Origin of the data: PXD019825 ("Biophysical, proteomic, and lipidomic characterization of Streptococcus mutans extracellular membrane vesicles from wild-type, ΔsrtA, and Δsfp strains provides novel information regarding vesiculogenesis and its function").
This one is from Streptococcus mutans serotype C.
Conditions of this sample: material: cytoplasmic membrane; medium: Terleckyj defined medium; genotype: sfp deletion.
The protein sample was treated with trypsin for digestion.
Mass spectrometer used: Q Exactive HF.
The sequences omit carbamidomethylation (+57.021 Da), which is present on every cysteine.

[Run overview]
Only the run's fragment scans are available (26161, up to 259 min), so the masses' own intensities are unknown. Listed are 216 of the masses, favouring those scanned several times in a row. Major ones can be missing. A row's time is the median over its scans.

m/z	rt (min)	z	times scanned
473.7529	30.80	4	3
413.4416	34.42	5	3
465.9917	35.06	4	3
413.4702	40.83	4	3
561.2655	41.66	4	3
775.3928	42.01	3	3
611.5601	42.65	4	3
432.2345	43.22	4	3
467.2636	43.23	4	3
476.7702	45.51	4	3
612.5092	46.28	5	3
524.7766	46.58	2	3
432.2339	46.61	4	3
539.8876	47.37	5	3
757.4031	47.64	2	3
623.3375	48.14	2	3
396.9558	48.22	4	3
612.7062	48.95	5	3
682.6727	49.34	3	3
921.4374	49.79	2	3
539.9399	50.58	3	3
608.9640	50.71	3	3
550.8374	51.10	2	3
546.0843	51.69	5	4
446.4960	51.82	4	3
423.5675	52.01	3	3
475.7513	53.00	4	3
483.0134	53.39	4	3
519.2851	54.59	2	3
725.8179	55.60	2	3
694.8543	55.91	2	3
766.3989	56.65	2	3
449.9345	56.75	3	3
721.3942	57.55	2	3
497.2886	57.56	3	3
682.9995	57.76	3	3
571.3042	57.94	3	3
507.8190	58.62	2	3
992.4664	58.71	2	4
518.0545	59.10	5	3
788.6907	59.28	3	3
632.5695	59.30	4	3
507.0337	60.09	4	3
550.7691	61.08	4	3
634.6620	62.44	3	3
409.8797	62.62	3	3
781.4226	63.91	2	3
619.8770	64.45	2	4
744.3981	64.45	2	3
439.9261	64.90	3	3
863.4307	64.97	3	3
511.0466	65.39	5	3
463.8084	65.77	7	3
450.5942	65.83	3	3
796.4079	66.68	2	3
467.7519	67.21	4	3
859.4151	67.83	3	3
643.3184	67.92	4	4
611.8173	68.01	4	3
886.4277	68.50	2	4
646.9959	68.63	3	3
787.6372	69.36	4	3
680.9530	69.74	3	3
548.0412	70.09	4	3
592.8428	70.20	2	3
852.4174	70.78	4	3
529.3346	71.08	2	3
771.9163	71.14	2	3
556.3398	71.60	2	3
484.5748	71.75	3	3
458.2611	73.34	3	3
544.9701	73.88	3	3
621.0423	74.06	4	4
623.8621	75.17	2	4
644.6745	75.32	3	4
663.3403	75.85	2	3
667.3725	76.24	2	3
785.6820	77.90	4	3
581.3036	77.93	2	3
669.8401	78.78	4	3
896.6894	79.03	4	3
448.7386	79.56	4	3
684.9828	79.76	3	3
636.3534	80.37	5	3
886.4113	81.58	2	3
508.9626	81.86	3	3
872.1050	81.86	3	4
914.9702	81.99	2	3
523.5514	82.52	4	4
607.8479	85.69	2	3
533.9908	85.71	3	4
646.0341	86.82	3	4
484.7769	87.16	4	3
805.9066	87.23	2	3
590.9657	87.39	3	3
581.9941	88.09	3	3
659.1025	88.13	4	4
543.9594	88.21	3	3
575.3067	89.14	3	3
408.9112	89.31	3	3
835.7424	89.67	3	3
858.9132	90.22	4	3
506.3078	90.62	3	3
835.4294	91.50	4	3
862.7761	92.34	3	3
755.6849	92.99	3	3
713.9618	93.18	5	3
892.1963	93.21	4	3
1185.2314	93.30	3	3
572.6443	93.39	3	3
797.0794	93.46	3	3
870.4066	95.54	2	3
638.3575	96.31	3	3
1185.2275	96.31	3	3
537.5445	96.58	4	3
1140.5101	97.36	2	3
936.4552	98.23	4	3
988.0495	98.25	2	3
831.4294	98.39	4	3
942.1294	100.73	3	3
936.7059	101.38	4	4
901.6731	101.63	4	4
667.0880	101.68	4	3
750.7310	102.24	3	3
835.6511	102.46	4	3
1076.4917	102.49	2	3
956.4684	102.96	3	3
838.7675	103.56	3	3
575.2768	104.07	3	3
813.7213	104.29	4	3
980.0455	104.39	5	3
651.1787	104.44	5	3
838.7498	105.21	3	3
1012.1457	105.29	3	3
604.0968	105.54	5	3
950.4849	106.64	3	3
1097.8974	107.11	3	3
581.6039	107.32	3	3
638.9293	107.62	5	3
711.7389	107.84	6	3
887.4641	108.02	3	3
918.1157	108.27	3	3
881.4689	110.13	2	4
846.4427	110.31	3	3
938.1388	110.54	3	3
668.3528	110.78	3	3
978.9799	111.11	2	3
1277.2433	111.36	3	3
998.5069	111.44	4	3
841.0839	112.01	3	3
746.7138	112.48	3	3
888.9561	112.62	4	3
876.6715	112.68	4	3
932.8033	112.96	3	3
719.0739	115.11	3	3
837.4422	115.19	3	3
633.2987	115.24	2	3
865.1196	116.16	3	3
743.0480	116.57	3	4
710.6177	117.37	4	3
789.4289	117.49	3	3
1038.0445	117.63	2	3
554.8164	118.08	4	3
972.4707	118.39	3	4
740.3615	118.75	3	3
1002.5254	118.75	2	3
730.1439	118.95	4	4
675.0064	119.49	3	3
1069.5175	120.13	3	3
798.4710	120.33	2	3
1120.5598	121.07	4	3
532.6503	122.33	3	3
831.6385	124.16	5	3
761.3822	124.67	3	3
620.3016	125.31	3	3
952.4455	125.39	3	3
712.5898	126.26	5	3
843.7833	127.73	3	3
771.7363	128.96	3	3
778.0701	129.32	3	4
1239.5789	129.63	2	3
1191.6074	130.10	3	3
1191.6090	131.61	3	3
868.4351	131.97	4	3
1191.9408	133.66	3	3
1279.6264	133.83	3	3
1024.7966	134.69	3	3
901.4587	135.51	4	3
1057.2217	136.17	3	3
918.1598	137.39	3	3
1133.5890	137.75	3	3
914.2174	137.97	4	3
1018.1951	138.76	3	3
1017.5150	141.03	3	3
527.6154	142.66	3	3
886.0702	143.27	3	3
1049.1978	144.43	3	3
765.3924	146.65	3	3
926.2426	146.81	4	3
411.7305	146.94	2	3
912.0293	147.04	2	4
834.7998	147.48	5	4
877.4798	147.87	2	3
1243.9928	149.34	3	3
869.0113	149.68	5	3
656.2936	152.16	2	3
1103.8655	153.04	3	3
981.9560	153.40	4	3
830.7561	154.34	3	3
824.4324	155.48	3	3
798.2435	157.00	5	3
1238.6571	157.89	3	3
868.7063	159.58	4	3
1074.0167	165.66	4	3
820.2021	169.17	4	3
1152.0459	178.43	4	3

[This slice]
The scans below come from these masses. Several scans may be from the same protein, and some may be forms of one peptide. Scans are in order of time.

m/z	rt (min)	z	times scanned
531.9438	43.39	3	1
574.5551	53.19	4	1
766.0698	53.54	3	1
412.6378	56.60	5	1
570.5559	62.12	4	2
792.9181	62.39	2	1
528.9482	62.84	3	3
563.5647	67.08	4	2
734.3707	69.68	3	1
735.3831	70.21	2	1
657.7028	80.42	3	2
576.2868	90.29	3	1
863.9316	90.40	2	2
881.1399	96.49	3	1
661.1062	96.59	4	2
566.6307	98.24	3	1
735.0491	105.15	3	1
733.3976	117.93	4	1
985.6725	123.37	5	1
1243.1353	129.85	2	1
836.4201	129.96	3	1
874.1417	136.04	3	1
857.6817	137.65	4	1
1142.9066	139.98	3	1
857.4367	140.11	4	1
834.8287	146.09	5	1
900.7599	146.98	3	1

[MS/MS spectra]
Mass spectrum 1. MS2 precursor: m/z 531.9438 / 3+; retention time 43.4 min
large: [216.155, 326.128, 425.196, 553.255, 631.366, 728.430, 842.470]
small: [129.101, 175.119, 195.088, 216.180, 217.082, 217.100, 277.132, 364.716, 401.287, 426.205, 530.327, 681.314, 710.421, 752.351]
Potential peptides:
1. GHMVQQANPTELLR (confidence 99%)
Peak annotations: 175.12 y1, 195.09 b2, 277.13 b5++, 326.13 b3, 364.72 y6++, 401.29 y3, 425.20 b4, 530.33 y4, 553.26 b5, 681.31 b6, 710.42 y6-H2O, 728.43 y6, 752.35 b7, 842.47 y7

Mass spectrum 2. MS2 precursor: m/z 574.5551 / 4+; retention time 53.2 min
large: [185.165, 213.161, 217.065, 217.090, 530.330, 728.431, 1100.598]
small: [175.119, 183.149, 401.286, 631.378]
Relative to scan 1, this peptide measures about 701.38 Da heavier. Recurring here: scan 1's y1, y3, y4 and y6.
Potential peptides:
1. IVVMDKGHM(+15.99)VQQANPTELLR (confidence 50%)
2. IVVM(+15.99)DKGHMVQQANPTELLR (confidence 40%)
Positional isomers that this scan does not fully resolve.
Peak annotations for the leading candidate: 175.12 y1, 185.17 a2, 213.16 b2, 401.29 y3, 530.33 y4, 631.38 y5, 728.43 y6

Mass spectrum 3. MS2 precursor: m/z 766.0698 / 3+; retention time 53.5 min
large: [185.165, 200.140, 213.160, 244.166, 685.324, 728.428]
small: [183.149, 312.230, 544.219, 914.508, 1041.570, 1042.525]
Potential peptides:
1. IVVMDKGHM(+15.99)VQQANPTELLR via the M+1 peak (confidence 40%)
2. IVVM(+15.99)DKGHMVQQANPTELLR via the M+1 peak (confidence 15%)
Positional isomers that this scan does not fully resolve.
Peak annotations for the leading candidate: 185.17 a2, 213.16 b2, 312.23 b3, 728.43 y6, 1041.57 y9

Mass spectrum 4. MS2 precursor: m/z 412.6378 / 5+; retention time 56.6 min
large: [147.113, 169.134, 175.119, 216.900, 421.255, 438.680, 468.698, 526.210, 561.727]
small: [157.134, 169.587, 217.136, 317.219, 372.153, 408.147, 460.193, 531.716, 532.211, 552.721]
Potential peptides: unassigned

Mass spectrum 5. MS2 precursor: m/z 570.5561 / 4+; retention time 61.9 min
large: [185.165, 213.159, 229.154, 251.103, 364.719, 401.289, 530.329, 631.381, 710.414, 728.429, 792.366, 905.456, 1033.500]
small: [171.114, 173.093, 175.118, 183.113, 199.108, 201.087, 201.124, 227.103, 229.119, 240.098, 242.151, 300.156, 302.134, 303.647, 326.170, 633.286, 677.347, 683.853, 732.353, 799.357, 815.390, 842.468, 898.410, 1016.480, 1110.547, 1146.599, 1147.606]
Against scan 1, the neutral mass is about 685.39 Da heavier. Recurring here: scan 1's y1, y3, y4, y6, y6++ and y7.
Potential peptides:
1. IVVMDKGHMVQQANPTELLR (confidence 90%)
Peak annotations: 171.11 PT-CO internal, 175.12 y1, 185.17 a2, 199.11 PT internal, 213.16 b2, 364.72 y6++, 401.29 y3, 530.33 y4, 631.38 y5, 683.85 b12++, 710.41 y6-H2O, 728.43 y6, 842.47 y7

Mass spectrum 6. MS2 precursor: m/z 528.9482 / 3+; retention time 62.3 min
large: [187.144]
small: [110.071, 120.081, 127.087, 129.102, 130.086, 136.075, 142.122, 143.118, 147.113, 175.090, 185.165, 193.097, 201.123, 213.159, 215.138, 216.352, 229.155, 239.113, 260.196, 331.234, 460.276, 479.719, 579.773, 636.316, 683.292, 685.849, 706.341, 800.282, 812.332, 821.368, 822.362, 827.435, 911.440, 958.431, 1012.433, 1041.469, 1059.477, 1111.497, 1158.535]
Potential peptides:
1. TIVLVTHDMDEALK (confidence 99%)
Peak annotations: 110.07 imm H, 129.10 y1-H2O, 130.09 y1-NH3, 147.11 y1, 185.17 IV-CO internal, 187.14 a2, 201.12 VT internal, 213.16 IV internal, 215.14 b2, 239.11 TH internal, 260.20 y2, 331.23 y3, 460.28 y4, 479.72 y8++, 579.77 y10++, 636.32 y11++, 685.85 y12++, 706.34 y6, 821.37 y7, 958.43 y8, 1041.47 y9-H2O, 1059.48 y9, 1158.54 y10

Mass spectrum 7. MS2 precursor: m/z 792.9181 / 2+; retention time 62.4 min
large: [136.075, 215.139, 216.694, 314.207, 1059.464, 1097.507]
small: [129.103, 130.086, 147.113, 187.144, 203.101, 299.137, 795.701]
Same neutral mass as scan 6, at another charge and at about the same time. Shared peaks include that scan's b2, y1 and y9.
Potential peptides:
1. TIVLVTHDMDEALK (confidence 90%)
Peak annotations: 129.10 y1-H2O, 130.09 y1-NH3, 147.11 y1, 187.14 a2, 215.14 b2, 314.21 b3, 1059.46 y9

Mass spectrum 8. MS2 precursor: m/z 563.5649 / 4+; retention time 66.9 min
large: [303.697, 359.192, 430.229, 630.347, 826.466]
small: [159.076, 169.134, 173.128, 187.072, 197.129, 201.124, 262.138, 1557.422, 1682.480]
Potential peptides:
1. ADVTPVKNIMLKDPVSIAPDK (confidence 90%)
Peak annotations: 159.08 a2, 169.13 PV-CO internal, 173.13 VT-CO internal, 187.07 b2, 197.13 PV internal, 201.12 VT internal, 262.14 y2, 359.19 y3, 430.23 y4, 630.35 y6, 826.47 y8

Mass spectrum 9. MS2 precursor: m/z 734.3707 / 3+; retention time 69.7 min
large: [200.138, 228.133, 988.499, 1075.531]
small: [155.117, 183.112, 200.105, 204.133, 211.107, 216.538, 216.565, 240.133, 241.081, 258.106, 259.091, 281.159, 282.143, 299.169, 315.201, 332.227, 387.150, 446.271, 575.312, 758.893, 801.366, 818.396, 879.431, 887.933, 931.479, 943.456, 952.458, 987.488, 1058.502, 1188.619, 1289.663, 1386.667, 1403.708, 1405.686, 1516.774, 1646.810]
Potential peptides:
1. NLAQEELNTLSGINEENKGK (confidence 99%)
Peak annotations: 200.14 a2, 204.13 y2, 211.11 b2-NH3, 228.13 b2, 241.08 EE-H2O internal, 258.11 QE internal, 259.09 EE internal, 281.16 b3-H2O, 282.14 b3-NH3, 299.17 b3, 315.20 y3-NH3, 332.23 y3, 387.15 QEE internal, 446.27 y4, 575.31 y5, 758.89 y14++, 801.37 y7-NH3, 818.40 y7, 879.43 y16-NH3++, 887.93 y16++, 931.48 y8, 943.46 y17-NH3++, 987.49 y18++, 988.50 y9, 1058.50 y10-NH3, 1075.53 y10, 1188.62 y11, 1289.66 y12, 1386.67 y13-NH3, 1403.71 y13

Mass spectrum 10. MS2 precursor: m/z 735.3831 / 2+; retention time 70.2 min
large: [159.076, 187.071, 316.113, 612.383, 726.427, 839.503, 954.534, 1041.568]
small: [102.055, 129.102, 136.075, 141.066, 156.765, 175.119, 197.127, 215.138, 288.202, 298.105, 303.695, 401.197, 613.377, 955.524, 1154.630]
Potential peptides:
1. GEEISDLNPVQLR (confidence 99%)
Peak annotations: 102.06 imm E, 159.08 a2, 175.12 y1, 187.07 b2, 197.13 PV internal, 288.20 y2, 298.11 b3-H2O, 316.11 b3, 612.38 y5, 726.43 y6, 839.50 y7, 954.53 y8, 1041.57 y9

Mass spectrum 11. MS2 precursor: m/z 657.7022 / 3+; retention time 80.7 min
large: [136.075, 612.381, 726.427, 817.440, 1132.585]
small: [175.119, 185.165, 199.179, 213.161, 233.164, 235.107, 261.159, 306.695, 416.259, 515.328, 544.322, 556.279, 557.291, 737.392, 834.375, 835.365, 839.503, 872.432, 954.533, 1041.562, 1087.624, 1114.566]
Relative to scan 10, this peptide measures about 501.33 Da heavier. Recurring here: that scan's y1, y5, y6, y7, y8 and y9. Shifted by that mass: that scan's b3 to 817.44 (b7 here).
Potential peptides:
1. IFIKGEEISDLNPVQLR (confidence 99%)
Peak annotations: 175.12 y1, 233.16 a2, 261.16 b2, 306.70 y5++, 416.26 y3, 515.33 y4, 612.38 y5, 726.43 y6, 817.44 b7, 839.50 y7, 954.53 y8, 1041.56 y9, 1114.57 b10-H2O, 1132.59 b10

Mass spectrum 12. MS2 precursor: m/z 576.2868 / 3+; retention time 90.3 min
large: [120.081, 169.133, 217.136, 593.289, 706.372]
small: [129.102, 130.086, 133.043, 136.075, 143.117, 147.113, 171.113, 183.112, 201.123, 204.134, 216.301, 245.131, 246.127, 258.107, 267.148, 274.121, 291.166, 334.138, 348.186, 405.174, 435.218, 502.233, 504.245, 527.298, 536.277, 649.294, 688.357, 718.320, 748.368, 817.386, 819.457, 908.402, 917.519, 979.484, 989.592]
Potential peptides:
1. IMAGEFVCLIGTSGSGK (confidence 99%)
Peak annotations: 120.08 imm F, 129.10 y1-H2O, 130.09 y1-NH3, 133.04 imm C(cam), 143.12 IG-CO internal, 147.11 y1, 171.11 IG internal, 204.13 y2, 217.14 a2, 245.13 b2, 246.13 CL-CO internal, 258.11 AGE internal, 274.12 CL internal, 291.17 y3, 334.14 GEF internal, 348.19 y4, 405.17 AGEF internal, 435.22 y5, 502.23 b5, 593.29 y7, 649.29 b6, 688.36 y8-H2O, 706.37 y8, 748.37 b7, 819.46 y9, 908.40 b8, 979.48 y10

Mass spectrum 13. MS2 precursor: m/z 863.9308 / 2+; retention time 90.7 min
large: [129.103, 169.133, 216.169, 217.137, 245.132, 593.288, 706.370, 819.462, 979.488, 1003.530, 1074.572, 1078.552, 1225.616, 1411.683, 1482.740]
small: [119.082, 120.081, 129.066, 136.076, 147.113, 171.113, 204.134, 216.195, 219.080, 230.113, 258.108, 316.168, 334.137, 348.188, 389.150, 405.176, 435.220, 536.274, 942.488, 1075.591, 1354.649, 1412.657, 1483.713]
The same neutral mass as scan 12, in a different charge state and at about the same time. Recurring here: that scan's y1, y2, y4, y5, y7, y8, y9 and y10.
Potential peptides:
1. IMAGEFVCLIGTSGSGK (confidence 99%)
Peak annotations: 120.08 imm F, 129.07 AG internal, 129.10 y1-H2O, 147.11 y1, 171.11 IG internal, 204.13 y2, 217.14 a2, 245.13 b2, 258.11 AGE internal, 316.17 b3, 334.14 GEF internal, 348.19 y4, 389.15 MAGE internal, 405.18 AGEF internal, 435.22 y5, 536.27 y6, 593.29 y7, 706.37 y8, 819.46 y9, 979.49 y10, 1078.55 y11, 1225.62 y12, 1354.65 y13, 1411.68 y14, 1482.74 y15

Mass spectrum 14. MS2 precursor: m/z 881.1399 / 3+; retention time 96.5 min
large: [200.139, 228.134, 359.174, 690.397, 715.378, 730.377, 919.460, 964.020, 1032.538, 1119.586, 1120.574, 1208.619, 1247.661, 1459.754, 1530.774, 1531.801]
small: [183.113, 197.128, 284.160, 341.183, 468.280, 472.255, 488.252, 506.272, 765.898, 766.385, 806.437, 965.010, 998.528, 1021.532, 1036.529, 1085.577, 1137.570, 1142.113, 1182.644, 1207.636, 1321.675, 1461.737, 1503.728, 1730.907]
Potential peptides:
1. NIMLKDPVSIAPDKSLNDAISLMR (confidence 99%)
Peak annotations: 197.13 PV internal, 200.14 a2, 228.13 b2, 284.16 PVS internal, 341.18 KDP internal, 359.17 b3, 468.28 PVSIA internal, 472.26 b4, 488.25 MLKD internal, 506.27 y4, 690.40 y6, 715.38 b6, 730.38 y13++, 765.90 y14++, 919.46 y8, 964.02 y18++, 998.53 b9, 1021.53 y19++, 1032.54 y9, 1085.58 y20++, 1119.59 y10, 1142.11 y21++, 1182.64 b11, 1207.64 y22++, 1247.66 y11, 1459.75 y13, 1530.77 y14, 1730.91 y16

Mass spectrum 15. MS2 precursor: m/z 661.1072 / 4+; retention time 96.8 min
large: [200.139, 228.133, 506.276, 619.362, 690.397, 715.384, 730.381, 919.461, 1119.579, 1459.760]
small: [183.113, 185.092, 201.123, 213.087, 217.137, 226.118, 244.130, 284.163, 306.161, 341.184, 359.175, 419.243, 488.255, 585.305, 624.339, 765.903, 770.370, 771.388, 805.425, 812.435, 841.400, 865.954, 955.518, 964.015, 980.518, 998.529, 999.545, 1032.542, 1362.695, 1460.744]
The same neutral mass as scan 14, at another charge and at about the same time. Shared peaks include scan 14's y6, y8, y9, y10, y13, y13++, y14++ and y18++.
Potential peptides:
1. NIMLKDPVSIAPDKSLNDAISLMR (confidence 99%)
Peak annotations: 183.11 SI-H2O internal, 185.09 DP-CO internal, 200.14 a2, 201.12 SI internal, 213.09 DP internal, 228.13 b2, 244.13 KD internal, 306.16 y2, 341.18 KDP internal, 359.18 b3, 419.24 y3, 488.26 MLKD internal, 506.28 y4, 619.36 y5, 624.34 y11++, 690.40 y6, 715.38 b6, 730.38 y13++, 765.90 y14++, 805.43 y7, 812.44 b7, 865.95 y16++, 919.46 y8, 955.52 y18-NH3++, 964.02 y18++, 980.52 b9-H2O, 998.53 b9, 1032.54 y9, 1119.58 y10, 1362.70 y12, 1459.76 y13

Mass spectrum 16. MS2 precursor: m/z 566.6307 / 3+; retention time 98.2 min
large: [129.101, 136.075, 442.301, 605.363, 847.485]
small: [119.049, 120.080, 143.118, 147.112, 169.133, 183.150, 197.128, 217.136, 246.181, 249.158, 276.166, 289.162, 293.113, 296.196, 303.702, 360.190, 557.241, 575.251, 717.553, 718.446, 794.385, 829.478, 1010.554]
Potential peptides:
1. LGMASDLYEIYPVVK (confidence 99%)
Peak annotations: 129.10 y1-H2O, 136.08 imm Y, 143.12 a2, 147.11 y1, 169.13 PV-CO internal, 197.13 PV internal, 246.18 y2, 293.11 YE internal, 296.20 PVV internal, 360.19 YPV internal, 442.30 y4, 557.24 b6-H2O, 575.25 b6, 605.36 y5, 718.45 y6, 829.48 y7-H2O, 847.49 y7, 1010.55 y8

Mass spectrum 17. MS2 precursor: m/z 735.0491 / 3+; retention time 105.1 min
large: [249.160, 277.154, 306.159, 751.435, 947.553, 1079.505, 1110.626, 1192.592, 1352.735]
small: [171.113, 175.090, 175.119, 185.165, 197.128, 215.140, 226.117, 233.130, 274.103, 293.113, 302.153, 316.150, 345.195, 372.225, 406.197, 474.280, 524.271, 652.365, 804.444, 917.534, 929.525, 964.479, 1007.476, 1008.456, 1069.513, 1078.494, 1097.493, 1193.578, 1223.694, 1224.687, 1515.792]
Against scan 16, the neutral mass is about 505.26 Da heavier. Moved by the same mass: that scan's y1 to 652.37 (y5 here), y2 to 751.44 (y6 here), y4 to 947.55 (y8 here), y5 to 1110.63 (y9 here), y6 to 1223.69 (y10 here).
Potential peptides:
1. LGMASDLYEIYPVVKETFK (confidence 99%)
Peak annotations: 171.11 b2, 197.13 PV internal, 274.10 ASD internal, 277.15 y2-NH3, 293.11 YE internal, 302.15 b3, 316.15 SDL internal, 406.20 LYE internal, 474.28 y8++, 524.27 y4, 652.37 y5, 751.44 y6, 947.55 y8, 1110.63 y9, 1223.69 y10, 1224.69 y10 iso1, 1352.74 y11, 1515.79 y12

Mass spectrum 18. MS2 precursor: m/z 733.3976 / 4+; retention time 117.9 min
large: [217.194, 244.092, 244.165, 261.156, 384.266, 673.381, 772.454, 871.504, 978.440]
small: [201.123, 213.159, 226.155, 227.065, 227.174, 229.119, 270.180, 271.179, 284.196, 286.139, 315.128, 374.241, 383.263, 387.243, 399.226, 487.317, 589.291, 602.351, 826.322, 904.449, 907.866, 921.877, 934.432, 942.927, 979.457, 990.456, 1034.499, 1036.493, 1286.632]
Potential peptides:
1. LLGMIDVESLNNNYKQNLVVADILNK (confidence 90%)
Peak annotations: 227.17 b2, 244.17 y4++, 261.16 y2, 270.18 VVA internal, 284.20 b3, 286.14 VAD internal, 374.24 y3, 383.26 LVVA internal, 399.23 VADI internal, 487.32 y4, 602.35 y5, 673.38 y6, 772.45 y7

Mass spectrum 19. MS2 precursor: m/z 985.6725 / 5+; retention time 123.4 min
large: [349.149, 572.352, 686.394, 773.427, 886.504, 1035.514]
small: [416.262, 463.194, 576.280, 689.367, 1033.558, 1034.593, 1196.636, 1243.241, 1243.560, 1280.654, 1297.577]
Potential peptides: unknown

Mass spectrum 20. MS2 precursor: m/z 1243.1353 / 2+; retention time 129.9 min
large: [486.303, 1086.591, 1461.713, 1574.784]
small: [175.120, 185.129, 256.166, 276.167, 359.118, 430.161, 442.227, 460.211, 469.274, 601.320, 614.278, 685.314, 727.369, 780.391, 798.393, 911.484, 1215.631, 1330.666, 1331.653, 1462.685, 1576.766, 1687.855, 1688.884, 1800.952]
Potential peptides:
1. ALAADQDIILMDEPFGALDPITR (confidence 99%)
Peak annotations: 175.12 y1, 185.13 b2, 256.17 b3, 276.17 y2, 359.12 DQD internal, 442.23 b5, 469.27 y4-NH3, 486.30 y4, 601.32 y5, 685.31 b7, 780.39 b8-H2O, 798.39 b8, 911.48 b9, 1086.59 y10, 1215.63 y11, 1330.67 y12, 1461.71 y13, 1574.78 y14, 1687.86 y15, 1800.95 y16

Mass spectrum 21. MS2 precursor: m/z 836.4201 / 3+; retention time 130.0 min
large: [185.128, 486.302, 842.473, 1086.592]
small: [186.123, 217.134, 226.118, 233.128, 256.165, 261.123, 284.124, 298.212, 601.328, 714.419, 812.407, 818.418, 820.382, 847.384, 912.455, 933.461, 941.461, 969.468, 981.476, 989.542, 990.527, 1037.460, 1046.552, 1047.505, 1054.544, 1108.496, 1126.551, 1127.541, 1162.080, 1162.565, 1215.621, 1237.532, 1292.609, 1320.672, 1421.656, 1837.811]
Against scan 20, this peptide measures about 21.98 Da heavier. Shared peaks include that scan's b2, b3, y4, y5, y10 and y11. Moved by the same mass: that scan's b8 to 820.38, b9 to 933.46.
Potential peptides:
1. ALAADQDIILMDEPFGALDPITR with a sodium ion in place of a proton (+21.982 Da) (unlocalised) (confidence 90%)
Peak annotations: 185.13 b2, 186.12 y3-H2O++, 256.17 b3, 486.30 y4, 601.33 y5, 714.42 y6, 820.38 b8, 842.47 y8, 933.46 b9, 969.47 y17++, 989.54 y9, 1046.55 b10, 1086.59 y10, 1126.55 y20++, 1162.08 y21++, 1215.62 y11, 1292.61 b12, 1421.66 b13

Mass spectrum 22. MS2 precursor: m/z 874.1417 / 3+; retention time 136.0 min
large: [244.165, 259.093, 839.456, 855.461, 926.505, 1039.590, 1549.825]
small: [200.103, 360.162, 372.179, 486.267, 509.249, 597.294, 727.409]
Potential peptides:
1. EELIDMLVKPADNILAQLQQNPK (confidence 90%)
Peak annotations: 200.10 AQ internal, 244.17 y2, 259.09 b2, 372.18 b3, 486.27 y4, 597.29 y5-NH3, 727.41 y6, 839.46 y15++, 855.46 y7, 926.51 y8, 1039.59 y9, 1549.83 y14

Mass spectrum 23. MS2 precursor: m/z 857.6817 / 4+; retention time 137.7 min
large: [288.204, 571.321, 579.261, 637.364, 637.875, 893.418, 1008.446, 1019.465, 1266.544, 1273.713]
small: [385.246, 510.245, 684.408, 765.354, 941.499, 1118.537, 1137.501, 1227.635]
Potential peptides:
1. ITVAAPIAVTGESALAGIYYSLEEN(+0.98)GASVSEESK (confidence 60%)
Peak annotations: 385.25 b4, 579.26 y5, 765.35 y7, 893.42 y9, 1008.45 y10, 1137.50 y11, 1266.54 y12

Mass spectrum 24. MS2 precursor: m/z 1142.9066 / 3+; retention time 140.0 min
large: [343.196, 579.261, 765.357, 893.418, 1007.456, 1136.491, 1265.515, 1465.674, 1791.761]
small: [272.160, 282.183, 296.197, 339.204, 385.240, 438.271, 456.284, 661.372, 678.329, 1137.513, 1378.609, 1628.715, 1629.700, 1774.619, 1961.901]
Potential peptides:
1. ITVAAPIAVTGESALAGIYYSLEENGASVSEESK (confidence 90%)
Peak annotations: 272.16 TVA internal, 296.20 b3-H2O, 343.20 TVAA internal, 385.24 b4, 438.27 b5-H2O, 456.28 b5, 579.26 y5, 678.33 y6, 765.36 y7, 893.42 y9, 1007.46 y10, 1136.49 y11, 1265.52 y12, 1378.61 y13, 1465.67 y14, 1628.72 y15, 1791.76 y16, 1961.90 y18

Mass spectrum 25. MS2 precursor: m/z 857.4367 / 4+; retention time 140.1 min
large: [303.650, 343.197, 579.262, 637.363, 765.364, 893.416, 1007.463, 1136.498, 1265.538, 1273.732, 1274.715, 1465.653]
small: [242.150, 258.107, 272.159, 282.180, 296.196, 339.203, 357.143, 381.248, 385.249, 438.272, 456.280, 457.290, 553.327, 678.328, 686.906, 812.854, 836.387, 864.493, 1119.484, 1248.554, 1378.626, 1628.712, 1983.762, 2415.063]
The same neutral mass as scan 24, in a different charge state and at about the same time. Recurring here: scan 24's y7, y9, y10, y11, y12, y13, y14 and y15.
Potential peptides:
1. ITVAAPIAVTGESALAGIYYSLEENGASVSEESK (confidence 90%)
Peak annotations: 242.15 VAA internal, 272.16 TVA internal, 282.18 API internal, 296.20 b3-H2O, 339.20 VAAP internal, 343.20 TVAA internal, 381.25 PIAV internal, 385.25 b4, 438.27 b5-H2O, 456.28 b5, 553.33 b6, 579.26 y5, 678.33 y6, 765.36 y7, 836.39 y8, 893.42 y9, 1007.46 y10, 1119.48 y11-NH3, 1136.50 y11, 1265.54 y12, 1378.63 y13, 1465.65 y14, 1628.71 y15, 2415.06 y23-H2O

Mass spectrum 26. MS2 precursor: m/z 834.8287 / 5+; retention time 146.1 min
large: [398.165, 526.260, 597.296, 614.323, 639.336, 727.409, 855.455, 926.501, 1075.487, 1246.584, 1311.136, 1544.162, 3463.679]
Potential peptides:
1. SKEADFWAGQSWREELIDMLVKPADNILAQLQQNPK via the M+1 peak (confidence 40%)
2. SKEADFWAGQ(+0.98)SWREELIDMLVKPADNILAQLQQNPK (confidence 15%)
A deamidated peptide is hard to tell from a heavier isotope of the unmodified one.
Peak annotations for the leading candidate: 398.17 PADN internal, 597.30 y5-NH3, 614.32 y5, 727.41 y6, 855.46 y7, 926.50 y8, 1246.58 b21++

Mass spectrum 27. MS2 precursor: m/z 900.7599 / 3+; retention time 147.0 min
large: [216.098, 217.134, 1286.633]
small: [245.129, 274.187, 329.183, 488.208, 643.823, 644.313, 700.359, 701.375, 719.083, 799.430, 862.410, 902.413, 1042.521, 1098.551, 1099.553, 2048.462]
Potential peptides:
1. TTCFLSDIDDFVPFNEVYATAFK (confidence 60%)
Peak annotations: 488.21 PFNE internal, 643.82 y11++, 700.36 y6, 799.43 y7, 1042.52 y9, 1286.63 y11

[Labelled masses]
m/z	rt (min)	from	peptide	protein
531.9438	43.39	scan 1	GHMVQQANPTELLR	Quaternary amine transport ATP-binding protein (A0AAX1K1G4)
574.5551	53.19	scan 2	IVVMDKGHM(+15.99)VQQANPTELLR (site uncertain)	Quaternary amine transport ATP-binding protein (A0AAX1K1G4)
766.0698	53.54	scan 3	IVVMDKGHM(+15.99)VQQANPTELLR via the M+1 peak (only a guess)	Quaternary amine transport ATP-binding protein (A0AAX1K1G4), if the peptide is right
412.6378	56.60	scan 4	not assigned	-
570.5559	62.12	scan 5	IVVMDKGHMVQQANPTELLR	Quaternary amine transport ATP-binding protein (A0AAX1K1G4)
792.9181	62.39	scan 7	TIVLVTHDMDEALK	Quaternary amine transport ATP-binding protein (A0AAX1K1G4)
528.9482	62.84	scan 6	TIVLVTHDMDEALK	Quaternary amine transport ATP-binding protein (A0AAX1K1G4)
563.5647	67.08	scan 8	ADVTPVKNIMLKDPVSIAPDK	Quaternary amine transport ATP-binding protein (A0AAX1K1G4)
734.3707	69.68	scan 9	NLAQEELNTLSGINEENKGK	DUF1002 domain-containing protein (A0A0E4BYQ9)
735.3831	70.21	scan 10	GEEISDLNPVQLR	Quaternary amine transport ATP-binding protein (A0AAX1K1G4)
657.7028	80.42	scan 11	IFIKGEEISDLNPVQLR	Quaternary amine transport ATP-binding protein (A0AAX1K1G4)
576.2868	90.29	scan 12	IMAGEFVCLIGTSGSGK	Quaternary amine transport ATP-binding protein (A0AAX1K1G4)
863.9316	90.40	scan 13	IMAGEFVCLIGTSGSGK	Quaternary amine transport ATP-binding protein (A0AAX1K1G4)
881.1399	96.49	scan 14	NIMLKDPVSIAPDKSLNDAISLMR	Quaternary amine transport ATP-binding protein (A0AAX1K1G4)
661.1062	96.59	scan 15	NIMLKDPVSIAPDKSLNDAISLMR	Quaternary amine transport ATP-binding protein (A0AAX1K1G4)
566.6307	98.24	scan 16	LGMASDLYEIYPVVK	fabD
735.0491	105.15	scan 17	LGMASDLYEIYPVVKETFK	fabD
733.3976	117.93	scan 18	LLGMIDVESLNNNYKQNLVVADILNK	Quaternary amine transport ATP-binding protein (A0AAX1K1G4)
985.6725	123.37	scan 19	not assigned	-
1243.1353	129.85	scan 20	ALAADQDIILMDEPFGALDPITR	Quaternary amine transport ATP-binding protein (A0AAX1K1G4)
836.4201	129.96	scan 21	ALAADQDIILMDEPFGALDPITR with a sodium ion in place of a proton (+21.982 Da) (unlocalised)	Quaternary amine transport ATP-binding protein (A0AAX1K1G4)
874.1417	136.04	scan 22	EELIDMLVKPADNILAQLQQNPK	rgpF
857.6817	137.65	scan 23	ITVAAPIAVTGESALAGIYYSLEEN(+0.98)GASVSEESK (uncertain)	DUF1002 domain-containing protein (A0A0E4BYQ9), if the peptide is right
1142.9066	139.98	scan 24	ITVAAPIAVTGESALAGIYYSLEENGASVSEESK	DUF1002 domain-containing protein (A0A0E4BYQ9)
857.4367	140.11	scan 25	ITVAAPIAVTGESALAGIYYSLEENGASVSEESK	DUF1002 domain-containing protein (A0A0E4BYQ9)
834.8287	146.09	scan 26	SKEADFWAGQSWREELIDMLVKPADNILAQLQQNPK via the M+1 peak (only a guess)	rgpF, if the peptide is right
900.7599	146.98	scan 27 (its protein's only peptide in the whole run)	TTCFLSDIDDFVPFNEVYATAFK (uncertain)	RidA family protein (A0AAX1K384), if the peptide is right (rests on one peptide)

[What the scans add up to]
- Scans 1, 2, 5, 6, 7, 8, 10, 11, 12, 13, 14, 15, 18, 20 and 21: 10 peptides of Quaternary amine transport ATP-binding protein (IGS65_007385, A0AAX1K1G4). These scans cover residues 29-45, 63-79, 153-175, 192-205, 210-229, 250-280 and 296-321 of its 383 residues. Scan 3 may belong here too.
- Scans 9, 24 and 25: 2 peptides of DUF1002 domain-containing protein (A0A0E4BYQ9). These scans cover residues 142-195 of its 324 residues. Scan 23 may belong here too.
- Scans 16 and 17: 2 peptides of Malonyl CoA-acyl carrier protein transacylase (fabD, Q8CWW8). These scans cover residues 16-34 of its 306 residues.